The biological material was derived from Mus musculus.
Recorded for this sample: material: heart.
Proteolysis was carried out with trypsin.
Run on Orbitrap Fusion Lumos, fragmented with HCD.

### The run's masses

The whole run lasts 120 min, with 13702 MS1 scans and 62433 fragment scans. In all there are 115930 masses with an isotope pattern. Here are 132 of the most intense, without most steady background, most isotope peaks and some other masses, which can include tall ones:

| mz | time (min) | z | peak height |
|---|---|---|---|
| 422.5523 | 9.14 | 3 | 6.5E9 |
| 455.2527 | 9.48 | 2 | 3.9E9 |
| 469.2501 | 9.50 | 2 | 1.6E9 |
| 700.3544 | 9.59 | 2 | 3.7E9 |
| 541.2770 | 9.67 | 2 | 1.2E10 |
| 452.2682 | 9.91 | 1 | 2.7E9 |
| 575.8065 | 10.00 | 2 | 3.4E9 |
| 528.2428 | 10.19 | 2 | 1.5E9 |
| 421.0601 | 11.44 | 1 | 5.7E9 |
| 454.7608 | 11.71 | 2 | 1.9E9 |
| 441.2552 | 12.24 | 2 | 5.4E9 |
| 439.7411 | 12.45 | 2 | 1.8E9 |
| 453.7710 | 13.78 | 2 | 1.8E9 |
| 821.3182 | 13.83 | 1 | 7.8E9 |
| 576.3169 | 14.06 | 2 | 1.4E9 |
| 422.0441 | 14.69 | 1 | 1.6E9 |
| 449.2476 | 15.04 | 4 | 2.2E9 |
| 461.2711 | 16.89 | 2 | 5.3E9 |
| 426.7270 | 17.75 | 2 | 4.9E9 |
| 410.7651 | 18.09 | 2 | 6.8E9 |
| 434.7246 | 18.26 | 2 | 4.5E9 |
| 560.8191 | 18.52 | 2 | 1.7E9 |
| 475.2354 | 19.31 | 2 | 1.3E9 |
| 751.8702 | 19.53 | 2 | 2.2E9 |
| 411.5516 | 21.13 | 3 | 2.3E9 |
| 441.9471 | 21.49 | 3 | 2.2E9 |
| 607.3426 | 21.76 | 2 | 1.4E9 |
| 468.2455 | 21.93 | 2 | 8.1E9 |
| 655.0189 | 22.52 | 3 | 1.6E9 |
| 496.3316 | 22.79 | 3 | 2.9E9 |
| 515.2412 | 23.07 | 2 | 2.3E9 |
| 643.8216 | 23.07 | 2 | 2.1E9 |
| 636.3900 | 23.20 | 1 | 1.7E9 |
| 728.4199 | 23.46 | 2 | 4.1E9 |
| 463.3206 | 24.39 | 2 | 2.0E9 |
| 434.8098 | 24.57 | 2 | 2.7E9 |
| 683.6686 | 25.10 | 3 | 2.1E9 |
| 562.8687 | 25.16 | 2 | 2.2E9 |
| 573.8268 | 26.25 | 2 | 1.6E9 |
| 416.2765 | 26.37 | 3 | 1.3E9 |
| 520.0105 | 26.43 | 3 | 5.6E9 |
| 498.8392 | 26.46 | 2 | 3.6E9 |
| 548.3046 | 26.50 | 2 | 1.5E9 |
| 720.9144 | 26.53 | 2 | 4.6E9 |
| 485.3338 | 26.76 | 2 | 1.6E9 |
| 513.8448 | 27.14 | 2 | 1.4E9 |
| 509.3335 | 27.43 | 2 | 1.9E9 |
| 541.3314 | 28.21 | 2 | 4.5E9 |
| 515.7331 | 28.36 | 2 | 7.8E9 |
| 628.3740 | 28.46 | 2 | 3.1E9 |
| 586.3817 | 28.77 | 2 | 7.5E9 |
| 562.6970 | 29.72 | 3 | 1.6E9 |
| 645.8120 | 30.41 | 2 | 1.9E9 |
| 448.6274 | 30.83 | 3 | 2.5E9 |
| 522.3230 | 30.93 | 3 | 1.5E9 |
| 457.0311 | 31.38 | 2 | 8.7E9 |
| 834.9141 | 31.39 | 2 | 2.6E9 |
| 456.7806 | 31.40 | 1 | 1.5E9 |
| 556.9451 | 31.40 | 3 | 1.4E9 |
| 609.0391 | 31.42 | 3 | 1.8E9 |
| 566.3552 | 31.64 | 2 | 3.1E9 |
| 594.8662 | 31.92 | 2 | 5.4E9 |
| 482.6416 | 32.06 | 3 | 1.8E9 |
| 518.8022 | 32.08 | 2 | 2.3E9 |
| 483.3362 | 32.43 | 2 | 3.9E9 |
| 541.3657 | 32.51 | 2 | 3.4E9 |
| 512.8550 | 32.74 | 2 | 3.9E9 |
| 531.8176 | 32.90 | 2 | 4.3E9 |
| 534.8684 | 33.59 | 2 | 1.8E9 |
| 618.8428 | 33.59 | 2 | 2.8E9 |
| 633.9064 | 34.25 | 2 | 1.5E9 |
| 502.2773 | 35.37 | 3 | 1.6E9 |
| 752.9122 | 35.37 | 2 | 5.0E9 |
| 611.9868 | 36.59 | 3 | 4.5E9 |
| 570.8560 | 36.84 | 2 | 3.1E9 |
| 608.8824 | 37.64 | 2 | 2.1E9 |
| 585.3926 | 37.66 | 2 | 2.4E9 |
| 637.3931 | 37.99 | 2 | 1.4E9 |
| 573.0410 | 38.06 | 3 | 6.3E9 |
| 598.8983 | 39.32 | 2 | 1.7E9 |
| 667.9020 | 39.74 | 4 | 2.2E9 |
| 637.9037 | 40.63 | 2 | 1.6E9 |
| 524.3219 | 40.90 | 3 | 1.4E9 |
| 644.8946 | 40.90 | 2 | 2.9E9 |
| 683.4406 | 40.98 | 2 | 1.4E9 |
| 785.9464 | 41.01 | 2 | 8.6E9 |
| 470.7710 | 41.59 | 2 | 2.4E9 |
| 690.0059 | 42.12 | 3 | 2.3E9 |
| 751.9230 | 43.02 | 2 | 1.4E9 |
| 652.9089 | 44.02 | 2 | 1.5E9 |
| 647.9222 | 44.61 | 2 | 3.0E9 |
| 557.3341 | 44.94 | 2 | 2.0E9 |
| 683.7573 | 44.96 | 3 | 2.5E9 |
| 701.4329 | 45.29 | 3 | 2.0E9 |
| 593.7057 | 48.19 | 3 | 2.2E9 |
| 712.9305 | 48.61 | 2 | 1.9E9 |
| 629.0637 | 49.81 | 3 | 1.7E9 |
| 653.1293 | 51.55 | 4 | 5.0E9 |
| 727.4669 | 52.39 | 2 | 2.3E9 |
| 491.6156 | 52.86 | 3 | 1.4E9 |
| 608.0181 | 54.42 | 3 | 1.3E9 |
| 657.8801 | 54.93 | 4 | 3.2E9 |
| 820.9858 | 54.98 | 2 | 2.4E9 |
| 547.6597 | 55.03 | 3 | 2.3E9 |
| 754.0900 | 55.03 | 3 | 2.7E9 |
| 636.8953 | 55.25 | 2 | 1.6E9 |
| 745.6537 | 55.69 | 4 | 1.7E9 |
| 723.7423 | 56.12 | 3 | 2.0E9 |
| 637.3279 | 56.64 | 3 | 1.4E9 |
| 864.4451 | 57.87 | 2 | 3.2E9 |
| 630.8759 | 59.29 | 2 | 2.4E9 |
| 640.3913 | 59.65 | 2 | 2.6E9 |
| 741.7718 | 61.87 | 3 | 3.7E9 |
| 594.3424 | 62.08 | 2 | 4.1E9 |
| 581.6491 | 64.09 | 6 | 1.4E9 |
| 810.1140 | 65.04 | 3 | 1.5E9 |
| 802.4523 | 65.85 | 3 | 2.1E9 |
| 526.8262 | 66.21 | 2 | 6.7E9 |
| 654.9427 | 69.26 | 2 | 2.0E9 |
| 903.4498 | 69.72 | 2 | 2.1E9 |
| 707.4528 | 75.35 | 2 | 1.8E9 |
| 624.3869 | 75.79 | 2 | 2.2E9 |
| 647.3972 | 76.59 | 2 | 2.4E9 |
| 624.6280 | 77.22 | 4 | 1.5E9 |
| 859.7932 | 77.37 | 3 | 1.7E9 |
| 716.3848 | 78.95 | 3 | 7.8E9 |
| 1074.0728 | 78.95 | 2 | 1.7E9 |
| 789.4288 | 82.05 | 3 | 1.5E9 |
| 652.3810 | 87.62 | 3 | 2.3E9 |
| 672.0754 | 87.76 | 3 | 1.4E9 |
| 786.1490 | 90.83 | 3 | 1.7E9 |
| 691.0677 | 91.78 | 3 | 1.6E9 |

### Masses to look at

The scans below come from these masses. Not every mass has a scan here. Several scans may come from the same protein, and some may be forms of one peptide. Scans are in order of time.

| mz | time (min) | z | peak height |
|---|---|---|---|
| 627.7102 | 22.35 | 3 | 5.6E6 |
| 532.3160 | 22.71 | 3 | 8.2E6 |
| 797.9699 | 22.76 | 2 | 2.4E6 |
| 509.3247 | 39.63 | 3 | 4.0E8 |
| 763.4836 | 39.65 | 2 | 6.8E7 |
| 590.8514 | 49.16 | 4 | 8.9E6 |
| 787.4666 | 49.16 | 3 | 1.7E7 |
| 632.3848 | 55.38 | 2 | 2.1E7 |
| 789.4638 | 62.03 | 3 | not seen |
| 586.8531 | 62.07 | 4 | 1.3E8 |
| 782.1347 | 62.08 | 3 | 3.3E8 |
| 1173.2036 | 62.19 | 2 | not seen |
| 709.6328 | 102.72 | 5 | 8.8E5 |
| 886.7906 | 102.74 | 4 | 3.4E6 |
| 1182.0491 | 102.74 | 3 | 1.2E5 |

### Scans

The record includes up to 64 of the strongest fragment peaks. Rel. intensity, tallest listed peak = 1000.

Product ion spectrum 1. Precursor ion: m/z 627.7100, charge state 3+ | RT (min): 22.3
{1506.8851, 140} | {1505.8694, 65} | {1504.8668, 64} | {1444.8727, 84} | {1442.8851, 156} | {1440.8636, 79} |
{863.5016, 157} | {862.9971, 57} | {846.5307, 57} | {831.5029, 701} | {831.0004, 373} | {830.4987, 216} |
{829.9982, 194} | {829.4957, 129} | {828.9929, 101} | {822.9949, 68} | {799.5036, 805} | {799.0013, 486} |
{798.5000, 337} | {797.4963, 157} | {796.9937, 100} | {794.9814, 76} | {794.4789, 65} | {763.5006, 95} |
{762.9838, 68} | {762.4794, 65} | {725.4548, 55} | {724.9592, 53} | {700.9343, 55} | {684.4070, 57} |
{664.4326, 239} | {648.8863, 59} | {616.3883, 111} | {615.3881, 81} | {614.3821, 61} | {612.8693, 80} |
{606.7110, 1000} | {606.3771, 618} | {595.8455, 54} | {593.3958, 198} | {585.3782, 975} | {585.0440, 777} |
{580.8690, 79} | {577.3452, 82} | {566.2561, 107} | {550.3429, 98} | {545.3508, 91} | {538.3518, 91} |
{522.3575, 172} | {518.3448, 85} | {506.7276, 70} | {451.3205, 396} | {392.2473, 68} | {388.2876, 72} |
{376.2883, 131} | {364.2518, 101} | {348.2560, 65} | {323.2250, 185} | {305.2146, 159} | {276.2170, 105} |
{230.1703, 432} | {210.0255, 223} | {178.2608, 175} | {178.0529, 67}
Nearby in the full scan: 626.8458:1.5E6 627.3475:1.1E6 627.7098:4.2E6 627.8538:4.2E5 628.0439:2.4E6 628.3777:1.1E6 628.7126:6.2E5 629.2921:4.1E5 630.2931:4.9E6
Assigned peaks: 451.3205 [y1] | 522.3575 [y2] | 593.3958 [y3] | 664.4326 [y4] | 763.5006 [y5] | 392.2473 [b1] | 364.2518 [a1] | 606.3771 [precursor-CH4SO^3] | 305.2146 [cleaved tag] | 606.7110 [precursor-CH4SO^3 iso1]
Sequence: (tmtpro)-SM(ox)K(tmtpro)M(ox)VAAAK(tmtpro)
Estimated probability: 90%

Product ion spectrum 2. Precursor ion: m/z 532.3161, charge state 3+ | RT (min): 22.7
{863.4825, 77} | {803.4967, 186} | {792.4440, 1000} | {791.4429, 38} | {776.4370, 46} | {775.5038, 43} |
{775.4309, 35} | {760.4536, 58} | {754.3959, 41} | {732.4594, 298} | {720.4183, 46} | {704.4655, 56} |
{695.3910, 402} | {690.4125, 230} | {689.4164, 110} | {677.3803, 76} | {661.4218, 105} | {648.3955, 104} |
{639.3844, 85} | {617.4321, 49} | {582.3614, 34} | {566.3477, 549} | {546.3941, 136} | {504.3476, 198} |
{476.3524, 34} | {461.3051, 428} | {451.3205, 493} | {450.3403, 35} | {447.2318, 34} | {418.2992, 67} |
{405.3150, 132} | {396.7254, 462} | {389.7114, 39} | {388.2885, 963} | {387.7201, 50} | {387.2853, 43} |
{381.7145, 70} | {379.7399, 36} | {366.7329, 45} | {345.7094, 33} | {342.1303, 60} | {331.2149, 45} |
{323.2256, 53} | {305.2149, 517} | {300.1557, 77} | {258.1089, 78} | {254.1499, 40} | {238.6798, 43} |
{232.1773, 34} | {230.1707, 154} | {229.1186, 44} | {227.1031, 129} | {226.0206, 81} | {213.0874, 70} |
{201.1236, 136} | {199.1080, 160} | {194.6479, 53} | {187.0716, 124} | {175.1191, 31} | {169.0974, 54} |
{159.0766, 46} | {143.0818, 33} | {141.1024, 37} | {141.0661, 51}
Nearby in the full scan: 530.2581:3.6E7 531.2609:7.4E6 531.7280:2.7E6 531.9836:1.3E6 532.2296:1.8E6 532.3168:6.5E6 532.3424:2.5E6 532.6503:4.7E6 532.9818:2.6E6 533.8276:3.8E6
Assigned peaks: 451.3205 [y1] | 566.3477 [y2] | 695.3910 [y3] | 792.4440 [y4] | 396.7254 [y4^2] | 863.4825 [y5] | 648.3955 [y6^2] | 187.0716 [b2] | 300.1557 [b3] | 732.4594 [b4] | 366.7329 [b4^2] | 803.4967 [b5] | 677.3803 [y3-H2O] | 387.7201 [y4-H2O^2] | 639.3844 [y6-H2O^2] | 159.0766 [a2] | 704.4655 [a4] | 775.5038 [a5] | 141.1024 [internal AP-CO] | 169.0974 [internal AP] | 199.1080 [internal PE-CO] | 201.1236 [internal DI-CO] | 227.1031 [internal PE] | 229.1186 [internal DI] | 342.1303 [internal PED] | 476.3524 [internal K(tmtpro)A-CO] | 504.3476 [internal K(tmtpro)A] | 546.3941 [internal IK(tmtpro)] | 617.4321 [internal IK(tmtpro)A] | 661.4218 [internal DIK(tmtpro)] | 305.2149 [cleaved tag]
Sequence: ADIK(tmtpro)APEDK(tmtpro)
Estimated probability: 99%

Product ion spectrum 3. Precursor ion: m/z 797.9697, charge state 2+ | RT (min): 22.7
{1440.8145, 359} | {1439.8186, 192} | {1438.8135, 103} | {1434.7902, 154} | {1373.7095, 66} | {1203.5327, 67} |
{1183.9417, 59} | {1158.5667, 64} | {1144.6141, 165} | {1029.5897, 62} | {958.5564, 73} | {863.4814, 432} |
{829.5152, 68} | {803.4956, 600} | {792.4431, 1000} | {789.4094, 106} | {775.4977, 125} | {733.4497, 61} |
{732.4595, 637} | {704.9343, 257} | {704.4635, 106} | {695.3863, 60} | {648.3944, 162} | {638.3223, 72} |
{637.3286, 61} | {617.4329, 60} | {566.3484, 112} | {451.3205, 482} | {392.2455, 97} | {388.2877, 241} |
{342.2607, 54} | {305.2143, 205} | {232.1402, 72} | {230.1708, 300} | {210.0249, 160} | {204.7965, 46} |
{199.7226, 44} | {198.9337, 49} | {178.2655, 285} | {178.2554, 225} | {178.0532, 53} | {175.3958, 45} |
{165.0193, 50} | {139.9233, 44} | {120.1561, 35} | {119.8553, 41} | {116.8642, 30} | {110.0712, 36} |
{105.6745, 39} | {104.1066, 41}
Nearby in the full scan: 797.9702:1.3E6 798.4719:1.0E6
Same neutral mass as scan 2, in a different charge state and at about the same time. Recurring here: that scan's b4, b5, y1, y2, y3, y4, y5 and y6^2.
Assigned peaks: 451.3205 [y1] | 566.3484 [y2] | 695.3863 [y3] | 792.4431 [y4] | 863.4814 [y5] | 648.3944 [y6^2] | 704.9343 [y7^2] | 732.4595 [b4] | 803.4956 [b5] | 1029.5897 [b7] | 1144.6141 [b8] | 704.4635 [a4] | 775.4977 [a5] | 617.4329 [internal IK(tmtpro)A] | 305.2143 [cleaved tag]
Sequence: ADIK(tmtpro)APEDK(tmtpro)
Estimated probability: 99%

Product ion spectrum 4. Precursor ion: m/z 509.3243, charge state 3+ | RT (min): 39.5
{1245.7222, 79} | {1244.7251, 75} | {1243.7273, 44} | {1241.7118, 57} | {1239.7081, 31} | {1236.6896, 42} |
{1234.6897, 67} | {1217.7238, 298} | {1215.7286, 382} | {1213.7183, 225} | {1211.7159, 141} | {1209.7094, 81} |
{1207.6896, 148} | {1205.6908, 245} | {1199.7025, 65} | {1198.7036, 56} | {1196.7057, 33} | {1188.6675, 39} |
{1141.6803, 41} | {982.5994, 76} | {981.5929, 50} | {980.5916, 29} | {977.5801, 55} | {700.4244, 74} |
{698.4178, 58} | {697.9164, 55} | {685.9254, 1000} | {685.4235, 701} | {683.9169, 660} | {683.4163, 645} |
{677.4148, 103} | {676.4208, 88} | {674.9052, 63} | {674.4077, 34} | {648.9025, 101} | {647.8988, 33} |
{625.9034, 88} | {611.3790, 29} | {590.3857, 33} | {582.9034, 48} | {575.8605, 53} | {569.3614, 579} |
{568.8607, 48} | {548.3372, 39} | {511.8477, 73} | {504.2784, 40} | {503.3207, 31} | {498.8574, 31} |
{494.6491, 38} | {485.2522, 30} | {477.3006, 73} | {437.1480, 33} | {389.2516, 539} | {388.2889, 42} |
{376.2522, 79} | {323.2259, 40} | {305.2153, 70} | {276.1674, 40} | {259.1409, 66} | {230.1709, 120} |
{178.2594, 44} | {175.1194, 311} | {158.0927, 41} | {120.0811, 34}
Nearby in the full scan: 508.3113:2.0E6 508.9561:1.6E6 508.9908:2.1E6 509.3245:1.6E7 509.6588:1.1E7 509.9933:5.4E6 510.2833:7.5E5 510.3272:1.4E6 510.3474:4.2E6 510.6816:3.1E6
Assigned peaks: 175.1194 [y1] | 276.1674 [y2] | 389.2516 [y3] | 504.2784 [y4] | 575.8605 [y7^2] | 376.2522 [b1] | 477.3006 [b2] | 590.3857 [b3] | 511.8477 [b4^2] | 569.3614 [b5^2] | 625.9034 [b6^2] | 676.4208 [b7^2] | 158.0927 [y1-NH3] | 259.1409 [y2-NH3] | 503.3207 [precursor-H2O^3] | 305.2153 [cleaved tag]
Sequence: (tmtpro)-ATLK(tmtpro)DITR
Estimated probability: 99%

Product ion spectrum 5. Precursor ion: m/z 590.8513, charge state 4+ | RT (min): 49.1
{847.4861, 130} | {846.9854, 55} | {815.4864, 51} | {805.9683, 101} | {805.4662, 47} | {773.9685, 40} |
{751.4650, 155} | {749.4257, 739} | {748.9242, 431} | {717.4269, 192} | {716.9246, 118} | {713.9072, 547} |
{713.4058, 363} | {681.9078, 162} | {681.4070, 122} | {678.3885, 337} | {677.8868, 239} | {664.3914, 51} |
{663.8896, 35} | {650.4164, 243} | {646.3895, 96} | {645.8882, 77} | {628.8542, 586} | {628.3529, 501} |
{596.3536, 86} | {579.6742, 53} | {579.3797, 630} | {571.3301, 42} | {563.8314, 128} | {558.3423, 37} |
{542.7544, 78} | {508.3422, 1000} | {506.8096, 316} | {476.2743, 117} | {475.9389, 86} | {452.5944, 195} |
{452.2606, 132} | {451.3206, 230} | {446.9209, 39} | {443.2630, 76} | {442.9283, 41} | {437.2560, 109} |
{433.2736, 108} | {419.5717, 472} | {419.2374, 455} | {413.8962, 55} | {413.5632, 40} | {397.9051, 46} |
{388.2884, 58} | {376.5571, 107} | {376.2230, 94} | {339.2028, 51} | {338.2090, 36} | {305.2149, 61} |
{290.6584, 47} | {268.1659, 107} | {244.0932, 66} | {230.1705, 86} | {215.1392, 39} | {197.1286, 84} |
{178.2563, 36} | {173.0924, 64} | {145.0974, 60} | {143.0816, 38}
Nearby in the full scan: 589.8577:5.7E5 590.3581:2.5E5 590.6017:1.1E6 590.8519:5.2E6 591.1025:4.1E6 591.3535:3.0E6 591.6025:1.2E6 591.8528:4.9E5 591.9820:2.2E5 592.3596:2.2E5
Assigned peaks: 451.3206 [y1] | 508.3422 [y2] | 579.3797 [y3] | 650.4164 [y4] | 751.4650 [y5] | 433.2736 [b1] | 506.8096 [b3^2] | 563.8314 [b4^2] | 628.3529 [b5^2] | 677.8868 [b6^2] | 713.4058 [b7^2] | 748.9242 [b8^2] | 805.4662 [b9^2] | 846.9854 [b10-H2O^2] | 143.0816 [internal AA] | 145.0974 [internal TA-CO] | 173.0924 [internal TA] | 197.1286 [internal LT-H2O] | 215.1392 [internal LT] | 244.0932 [internal NE] | 305.2149 [cleaved tag] | 628.8542 [b5^2 iso1] | 678.3885 [b6^2 iso1] | 713.9072 [b7^2 iso1] | 749.4257 [b8^2 iso1]
Sequence: (tmtpro)-QM(ox)K(tmtpro)NEVAALTAAGK(tmtpro)
Estimated probability: 99%

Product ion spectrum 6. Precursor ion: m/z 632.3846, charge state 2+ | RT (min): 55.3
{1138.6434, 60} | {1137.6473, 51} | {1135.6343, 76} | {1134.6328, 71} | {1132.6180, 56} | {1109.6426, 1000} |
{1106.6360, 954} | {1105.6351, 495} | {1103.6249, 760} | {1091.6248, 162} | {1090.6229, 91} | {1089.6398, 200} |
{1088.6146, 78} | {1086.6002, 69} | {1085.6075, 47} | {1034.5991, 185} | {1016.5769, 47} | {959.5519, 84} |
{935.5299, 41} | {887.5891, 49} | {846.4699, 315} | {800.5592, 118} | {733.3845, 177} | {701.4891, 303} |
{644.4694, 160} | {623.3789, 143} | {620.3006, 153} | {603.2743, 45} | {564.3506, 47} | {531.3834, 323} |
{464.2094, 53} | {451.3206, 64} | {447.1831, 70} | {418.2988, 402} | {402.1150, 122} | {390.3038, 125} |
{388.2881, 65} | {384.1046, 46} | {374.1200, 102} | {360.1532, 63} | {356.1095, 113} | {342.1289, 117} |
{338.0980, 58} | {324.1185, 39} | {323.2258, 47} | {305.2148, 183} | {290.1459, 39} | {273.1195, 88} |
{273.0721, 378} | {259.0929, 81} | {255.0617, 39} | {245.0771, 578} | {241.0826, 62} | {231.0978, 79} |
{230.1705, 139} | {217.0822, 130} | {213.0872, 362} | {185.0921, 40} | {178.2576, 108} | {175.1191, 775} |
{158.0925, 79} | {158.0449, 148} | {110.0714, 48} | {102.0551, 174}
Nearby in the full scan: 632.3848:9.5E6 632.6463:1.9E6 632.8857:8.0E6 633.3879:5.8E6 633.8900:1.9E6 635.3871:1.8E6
Assigned peaks: 175.1191 [y1] | 290.1459 [y2] | 464.2094 [y4] | 620.3006 [y6] | 733.3845 [y7] | 846.4699 [y8] | 418.2988 [b1] | 531.3834 [b2] | 644.4694 [b3] | 701.4891 [b4] | 800.5592 [b5] | 887.5891 [b6] | 1089.6398 [b8] | 158.0925 [y1-NH3] | 273.1195 [y2-NH3] | 360.1532 [y3-NH3] | 447.1831 [y4-NH3] | 603.2743 [y6-NH3] | 390.3038 [a1] | 623.3789 [precursor-H2O^2] | 305.2148 [cleaved tag]
Sequence: (tmtpro)-LIIGVSSDR
Estimated probability: 99%

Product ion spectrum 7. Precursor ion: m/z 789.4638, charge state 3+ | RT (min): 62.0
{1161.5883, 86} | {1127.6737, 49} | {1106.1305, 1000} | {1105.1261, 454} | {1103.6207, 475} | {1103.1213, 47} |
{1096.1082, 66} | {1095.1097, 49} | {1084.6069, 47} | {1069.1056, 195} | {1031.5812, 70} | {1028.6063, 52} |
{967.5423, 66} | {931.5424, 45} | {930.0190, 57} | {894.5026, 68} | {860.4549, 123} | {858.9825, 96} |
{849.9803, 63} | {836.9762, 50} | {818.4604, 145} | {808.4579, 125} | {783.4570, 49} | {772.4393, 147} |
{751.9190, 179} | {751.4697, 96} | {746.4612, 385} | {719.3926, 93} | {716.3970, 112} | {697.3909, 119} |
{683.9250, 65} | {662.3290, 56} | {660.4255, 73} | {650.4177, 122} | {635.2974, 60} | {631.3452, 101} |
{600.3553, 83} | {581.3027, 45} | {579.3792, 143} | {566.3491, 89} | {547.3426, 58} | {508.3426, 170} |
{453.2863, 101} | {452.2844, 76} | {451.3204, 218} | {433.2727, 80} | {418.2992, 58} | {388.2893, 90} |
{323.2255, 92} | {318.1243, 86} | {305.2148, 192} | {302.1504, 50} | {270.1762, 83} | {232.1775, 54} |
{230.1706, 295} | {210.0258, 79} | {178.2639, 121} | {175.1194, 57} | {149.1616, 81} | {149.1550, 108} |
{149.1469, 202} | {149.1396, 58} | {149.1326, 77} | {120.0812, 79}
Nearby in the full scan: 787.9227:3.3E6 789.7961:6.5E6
Relative to scan 5, the neutral mass is about 5.99 Da heavier. Recurring here: scan 5's b1, y1, y2, y3, y4 and y5. Shifted by that mass, divided by the ion's charge: scan 5's b5^2 to 631.3452, b7^2 to 716.3970, b8^2 to 751.9190, b9^2 to 808.4579.
Assigned peaks: 451.3204 [y1] | 508.3426 [y2] | 579.3792 [y3] | 650.4177 [y4] | 751.4697 [y5] | 433.2727 [b1] | 631.3452 [b5^2] | 716.3970 [b7^2] | 751.9190 [b8^2] | 808.4579 [b9^2] | 858.9825 [b10^2] | 894.5026 [b11^2] | 930.0190 [b12^2] | 849.9803 [b10-H2O^2] | 783.4570 [precursor-H2O^3] | 305.2148 [cleaved tag]
Sequence: (tmtpro)-QMK(tmtpro)NEVAALTAAGK(tmtpro) with a sodium ion in place of a proton (+21.982 Da) (unlocalised)
Estimated probability: 90%

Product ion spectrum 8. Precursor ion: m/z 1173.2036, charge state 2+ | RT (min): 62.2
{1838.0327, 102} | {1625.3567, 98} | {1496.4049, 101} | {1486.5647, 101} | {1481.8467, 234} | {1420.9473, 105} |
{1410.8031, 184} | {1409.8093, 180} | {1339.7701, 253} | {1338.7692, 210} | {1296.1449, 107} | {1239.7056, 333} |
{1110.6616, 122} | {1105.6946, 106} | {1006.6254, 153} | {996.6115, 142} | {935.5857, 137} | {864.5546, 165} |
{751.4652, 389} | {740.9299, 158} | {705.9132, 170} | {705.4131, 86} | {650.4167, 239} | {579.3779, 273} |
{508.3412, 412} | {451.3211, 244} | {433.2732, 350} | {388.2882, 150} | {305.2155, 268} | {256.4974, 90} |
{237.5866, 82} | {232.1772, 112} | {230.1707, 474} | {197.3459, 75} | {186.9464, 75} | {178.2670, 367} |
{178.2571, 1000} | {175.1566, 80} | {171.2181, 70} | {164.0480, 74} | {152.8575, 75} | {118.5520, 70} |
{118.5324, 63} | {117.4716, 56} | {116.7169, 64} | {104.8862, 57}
Assigned peaks: 451.3211 [y1] | 508.3412 [y2] | 579.3779 [y3] | 650.4167 [y4] | 751.4652 [y5] | 864.5546 [y6] | 935.5857 [y7] | 1006.6254 [y8] | 1105.6946 [y9] | 433.2732 [b1] | 996.6115 [b3] | 1110.6616 [b4] | 1239.7056 [b5] | 1338.7692 [b6] | 1409.8093 [b7] | 705.4131 [b7^2] | 740.9299 [b8^2] | 305.2155 [cleaved tag] | 705.9132 [b7^2 iso1] | 1339.7701 [b6 iso1] | 1410.8031 [b7 iso1]
Sequence: (tmtpro)-QMK(tmtpro)NEVAALTAAGK(tmtpro) selected as M+1
Estimated probability: 99%

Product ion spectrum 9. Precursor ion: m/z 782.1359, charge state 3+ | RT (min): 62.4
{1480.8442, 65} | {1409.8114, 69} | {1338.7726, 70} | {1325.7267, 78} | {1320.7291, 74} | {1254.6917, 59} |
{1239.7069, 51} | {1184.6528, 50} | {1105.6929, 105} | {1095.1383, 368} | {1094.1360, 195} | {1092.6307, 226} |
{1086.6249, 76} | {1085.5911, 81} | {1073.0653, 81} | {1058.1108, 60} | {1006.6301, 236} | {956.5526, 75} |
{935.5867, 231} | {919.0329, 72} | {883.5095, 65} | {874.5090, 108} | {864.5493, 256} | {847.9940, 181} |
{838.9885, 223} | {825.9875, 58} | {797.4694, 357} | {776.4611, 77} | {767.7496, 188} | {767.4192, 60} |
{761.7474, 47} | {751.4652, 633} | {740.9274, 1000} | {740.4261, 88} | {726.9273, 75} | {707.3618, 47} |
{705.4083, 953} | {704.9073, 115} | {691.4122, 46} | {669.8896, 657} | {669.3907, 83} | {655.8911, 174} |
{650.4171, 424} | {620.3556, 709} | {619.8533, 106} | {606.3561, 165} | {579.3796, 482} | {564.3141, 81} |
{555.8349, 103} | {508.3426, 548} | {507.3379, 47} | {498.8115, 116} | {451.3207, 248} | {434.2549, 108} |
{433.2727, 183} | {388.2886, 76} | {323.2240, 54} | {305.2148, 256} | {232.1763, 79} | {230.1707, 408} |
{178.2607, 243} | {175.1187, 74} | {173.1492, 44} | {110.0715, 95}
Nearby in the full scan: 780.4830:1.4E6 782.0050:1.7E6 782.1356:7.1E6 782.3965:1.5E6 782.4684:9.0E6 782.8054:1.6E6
Compared with scan 5, the neutral mass is about 15.99 Da lighter. The peaks in common include that scan's b1, y1, y2, y3, y4 and y5. Shifted by that mass, divided by the ion's charge: that scan's b3^2 to 498.8115, b4^2 to 555.8349, b5^2 to 620.3556, b6^2 to 669.8896, b7^2 to 705.4083.
Assigned peaks: 451.3207 [y1] | 508.3426 [y2] | 579.3796 [y3] | 650.4171 [y4] | 751.4652 [y5] | 864.5493 [y6] | 935.5867 [y7] | 1006.6301 [y8] | 1105.6929 [y9] | 433.2727 [b1] | 564.3141 [b2] | 498.8115 [b3^2] | 555.8349 [b4^2] | 1239.7069 [b5] | 620.3556 [b5^2] | 1338.7726 [b6] | 669.8896 [b6^2] | 1409.8114 [b7] | 705.4083 [b7^2] | 1480.8442 [b8] | 740.9274 [b8^2] | 797.4694 [b9^2] | 847.9940 [b10^2] | 883.5095 [b11^2] | 919.0329 [b12^2] | 838.9885 [b10-H2O^2] | 874.5090 [b11-H2O^2] | 776.4611 [precursor-NH3^3] | 305.2148 [cleaved tag]
Sequence: (tmtpro)-QMK(tmtpro)NEVAALTAAGK(tmtpro)
Estimated probability: 99%

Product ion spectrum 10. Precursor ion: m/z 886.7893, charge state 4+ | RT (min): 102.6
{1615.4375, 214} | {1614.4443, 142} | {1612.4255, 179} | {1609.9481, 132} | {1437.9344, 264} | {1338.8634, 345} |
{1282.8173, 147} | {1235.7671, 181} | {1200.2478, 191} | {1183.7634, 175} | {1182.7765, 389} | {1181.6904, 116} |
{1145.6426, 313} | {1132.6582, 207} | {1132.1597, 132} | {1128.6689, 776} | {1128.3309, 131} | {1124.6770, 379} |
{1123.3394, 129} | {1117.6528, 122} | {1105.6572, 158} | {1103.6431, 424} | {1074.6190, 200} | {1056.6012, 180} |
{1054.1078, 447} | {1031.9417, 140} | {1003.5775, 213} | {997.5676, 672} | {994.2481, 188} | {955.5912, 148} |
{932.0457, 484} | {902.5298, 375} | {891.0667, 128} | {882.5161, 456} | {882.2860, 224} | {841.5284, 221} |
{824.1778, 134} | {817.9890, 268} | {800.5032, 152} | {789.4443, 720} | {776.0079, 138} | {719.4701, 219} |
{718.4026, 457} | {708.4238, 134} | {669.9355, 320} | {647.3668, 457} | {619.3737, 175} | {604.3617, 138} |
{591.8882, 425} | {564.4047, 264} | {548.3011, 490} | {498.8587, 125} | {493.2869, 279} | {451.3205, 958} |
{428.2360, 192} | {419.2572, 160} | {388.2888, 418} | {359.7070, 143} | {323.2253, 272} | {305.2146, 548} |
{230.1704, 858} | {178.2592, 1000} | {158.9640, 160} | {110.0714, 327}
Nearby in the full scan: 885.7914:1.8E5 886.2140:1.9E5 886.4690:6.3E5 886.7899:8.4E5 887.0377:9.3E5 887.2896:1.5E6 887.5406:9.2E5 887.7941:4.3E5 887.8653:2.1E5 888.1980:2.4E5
Assigned peaks: 451.3205 [y1] | 564.4047 [y2] | 498.8587 [y3^2] | 1182.7765 [y5] | 591.8882 [y5^2] | 1338.8634 [y7] | 669.9355 [y7^2] | 1437.9344 [y8] | 719.4701 [y8^2] | 776.0079 [y9^2] | 841.5284 [y10^2] | 891.0667 [y11^2] | 955.5912 [y12^2] | 1200.2478 [y14^2] | 800.5032 [y14^3] | 1235.7671 [y15^2] | 824.1778 [y15^3] | 419.2572 [b1] | 548.3011 [b2] | 647.3668 [b3] | 718.4026 [b4] | 789.4443 [b5] | 902.5298 [b6] | 1003.5775 [b7] | 1074.6190 [b8] | 1145.6426 [b9] | 817.9890 [b11^2] | 882.5161 [b12^2] | 932.0457 [b13^2] | 997.5676 [b14^2] | 1054.1078 [b15^2] | 1103.6431 [b16^2] | 1132.1597 [b17^2] | 1181.6904 [b18^2] | 994.2481 [b21^3] | 1031.9417 [b22^3] | 1056.6012 [b8-H2O] | 619.3737 [a3] | 1117.6528 [a9] | 882.2860 [precursor-H2O^4] | 305.2146 [cleaved tag] | 1132.6582 [b17^2 iso1]
Sequence: (tmtpro)-NEVAALTAAGK(tmtpro)EVMIVGVGEK(tmtpro)IK(tmtpro)
Estimated probability: 99%

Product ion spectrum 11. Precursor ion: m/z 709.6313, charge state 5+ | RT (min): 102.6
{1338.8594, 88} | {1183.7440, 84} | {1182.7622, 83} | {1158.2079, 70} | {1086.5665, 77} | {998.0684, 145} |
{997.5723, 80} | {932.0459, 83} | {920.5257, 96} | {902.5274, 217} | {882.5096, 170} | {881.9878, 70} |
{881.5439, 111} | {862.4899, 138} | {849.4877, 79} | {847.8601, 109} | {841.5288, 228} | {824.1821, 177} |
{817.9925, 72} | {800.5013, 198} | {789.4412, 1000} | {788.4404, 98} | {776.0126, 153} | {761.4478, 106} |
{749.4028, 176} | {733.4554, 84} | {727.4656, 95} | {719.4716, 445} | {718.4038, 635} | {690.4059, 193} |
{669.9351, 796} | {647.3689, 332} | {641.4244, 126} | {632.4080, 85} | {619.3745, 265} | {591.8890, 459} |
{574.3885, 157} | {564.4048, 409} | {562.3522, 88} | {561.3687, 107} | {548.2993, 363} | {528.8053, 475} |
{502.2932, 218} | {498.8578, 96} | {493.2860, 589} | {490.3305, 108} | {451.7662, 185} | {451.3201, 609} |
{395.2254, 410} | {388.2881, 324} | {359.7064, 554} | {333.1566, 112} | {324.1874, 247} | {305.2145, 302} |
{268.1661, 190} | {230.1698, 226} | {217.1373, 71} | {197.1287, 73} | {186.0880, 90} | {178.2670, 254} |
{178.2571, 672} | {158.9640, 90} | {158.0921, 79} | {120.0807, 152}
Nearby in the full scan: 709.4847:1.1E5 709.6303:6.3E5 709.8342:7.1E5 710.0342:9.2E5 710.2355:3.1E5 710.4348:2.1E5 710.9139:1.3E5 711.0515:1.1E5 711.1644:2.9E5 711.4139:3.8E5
The same neutral mass as scan 10, at another charge and at about the same time. Recurring here: that scan's y5^2, y7, y7^2, y8^2, y9^2, y10^2, y14^3 and y15^3.
Assigned peaks: 451.3201 [y1] | 564.4048 [y2] | 498.8578 [y3^2] | 1182.7622 [y5] | 591.8890 [y5^2] | 641.4244 [y6^2] | 1338.8594 [y7] | 669.9351 [y7^2] | 719.4716 [y8^2] | 776.0126 [y9^2] | 841.5288 [y10^2] | 800.5013 [y14^3] | 824.1821 [y15^3] | 847.8601 [y16^3] | 881.5439 [y17^3] | 548.2993 [b2] | 647.3689 [b3] | 718.4038 [b4] | 789.4412 [b5] | 902.5274 [b6] | 817.9925 [b11^2] | 882.5096 [b12^2] | 932.0459 [b13^2] | 997.5723 [b14^2] | 619.3745 [a3] | 761.4478 [a5] | 490.3305 [internal GK(tmtpro)] | 561.3687 [internal AGK(tmtpro)] | 562.3522 [internal K(tmtpro)E] | 632.4080 [internal AAGK(tmtpro)] | 305.2145 [cleaved tag] | 998.0684 [b14^2 iso1]
Sequence: (tmtpro)-NEVAALTAAGK(tmtpro)EVMIVGVGEK(tmtpro)IK(tmtpro)
Estimated probability: 99%

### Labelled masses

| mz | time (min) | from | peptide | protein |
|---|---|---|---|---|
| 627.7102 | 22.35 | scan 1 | (tmtpro)-SM(ox)K(tmtpro)M(ox)VAAAK(tmtpro) | Atp5f1c |
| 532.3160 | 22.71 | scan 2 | ADIK(tmtpro)APEDK(tmtpro) | Atp5f1c |
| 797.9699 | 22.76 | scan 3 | ADIK(tmtpro)APEDK(tmtpro) | Atp5f1c |
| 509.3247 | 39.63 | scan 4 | (tmtpro)-ATLK(tmtpro)DITR | Atp5f1c |
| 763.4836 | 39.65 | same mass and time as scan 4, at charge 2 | (tmtpro)-ATLK(tmtpro)DITR | Atp5f1c |
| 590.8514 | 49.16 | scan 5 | (tmtpro)-QM(ox)K(tmtpro)NEVAALTAAGK(tmtpro) | Atp5f1c |
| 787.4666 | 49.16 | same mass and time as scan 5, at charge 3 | (tmtpro)-QM(ox)K(tmtpro)NEVAALTAAGK(tmtpro) | Atp5f1c |
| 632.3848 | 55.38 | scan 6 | (tmtpro)-LIIGVSSDR | Atp5f1c |
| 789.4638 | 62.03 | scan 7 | (tmtpro)-QMK(tmtpro)NEVAALTAAGK(tmtpro) and a sodium ion in place of a proton (+21.982 Da), position not fixed by the fragments | Atp5f1c |
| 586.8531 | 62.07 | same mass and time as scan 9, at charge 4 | (tmtpro)-QMK(tmtpro)NEVAALTAAGK(tmtpro) | Atp5f1c |
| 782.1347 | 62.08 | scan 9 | (tmtpro)-QMK(tmtpro)NEVAALTAAGK(tmtpro) | Atp5f1c |
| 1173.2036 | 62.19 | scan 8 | (tmtpro)-QMK(tmtpro)NEVAALTAAGK(tmtpro) selected as M+1 | Atp5f1c |
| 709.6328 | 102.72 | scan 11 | (tmtpro)-NEVAALTAAGK(tmtpro)EVMIVGVGEK(tmtpro)IK(tmtpro) | Atp5f1c |
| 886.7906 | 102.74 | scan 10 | (tmtpro)-NEVAALTAAGK(tmtpro)EVMIVGVGEK(tmtpro)IK(tmtpro) | Atp5f1c |
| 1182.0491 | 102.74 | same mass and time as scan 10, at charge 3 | (tmtpro)-NEVAALTAAGK(tmtpro)EVMIVGVGEK(tmtpro)IK(tmtpro) | Atp5f1c |

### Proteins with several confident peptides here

- Scans 1, 2, 3, 4, 5, 6, 7, 8, 9, 10 and 11: 6 peptides of ATP synthase F(1) complex subunit gamma, mitochondrial (Atp5f1c, Q91VR2). These scans cover residues 26-33, 47-55, 80-88, 92-100 and 113-138 of its 298 residues.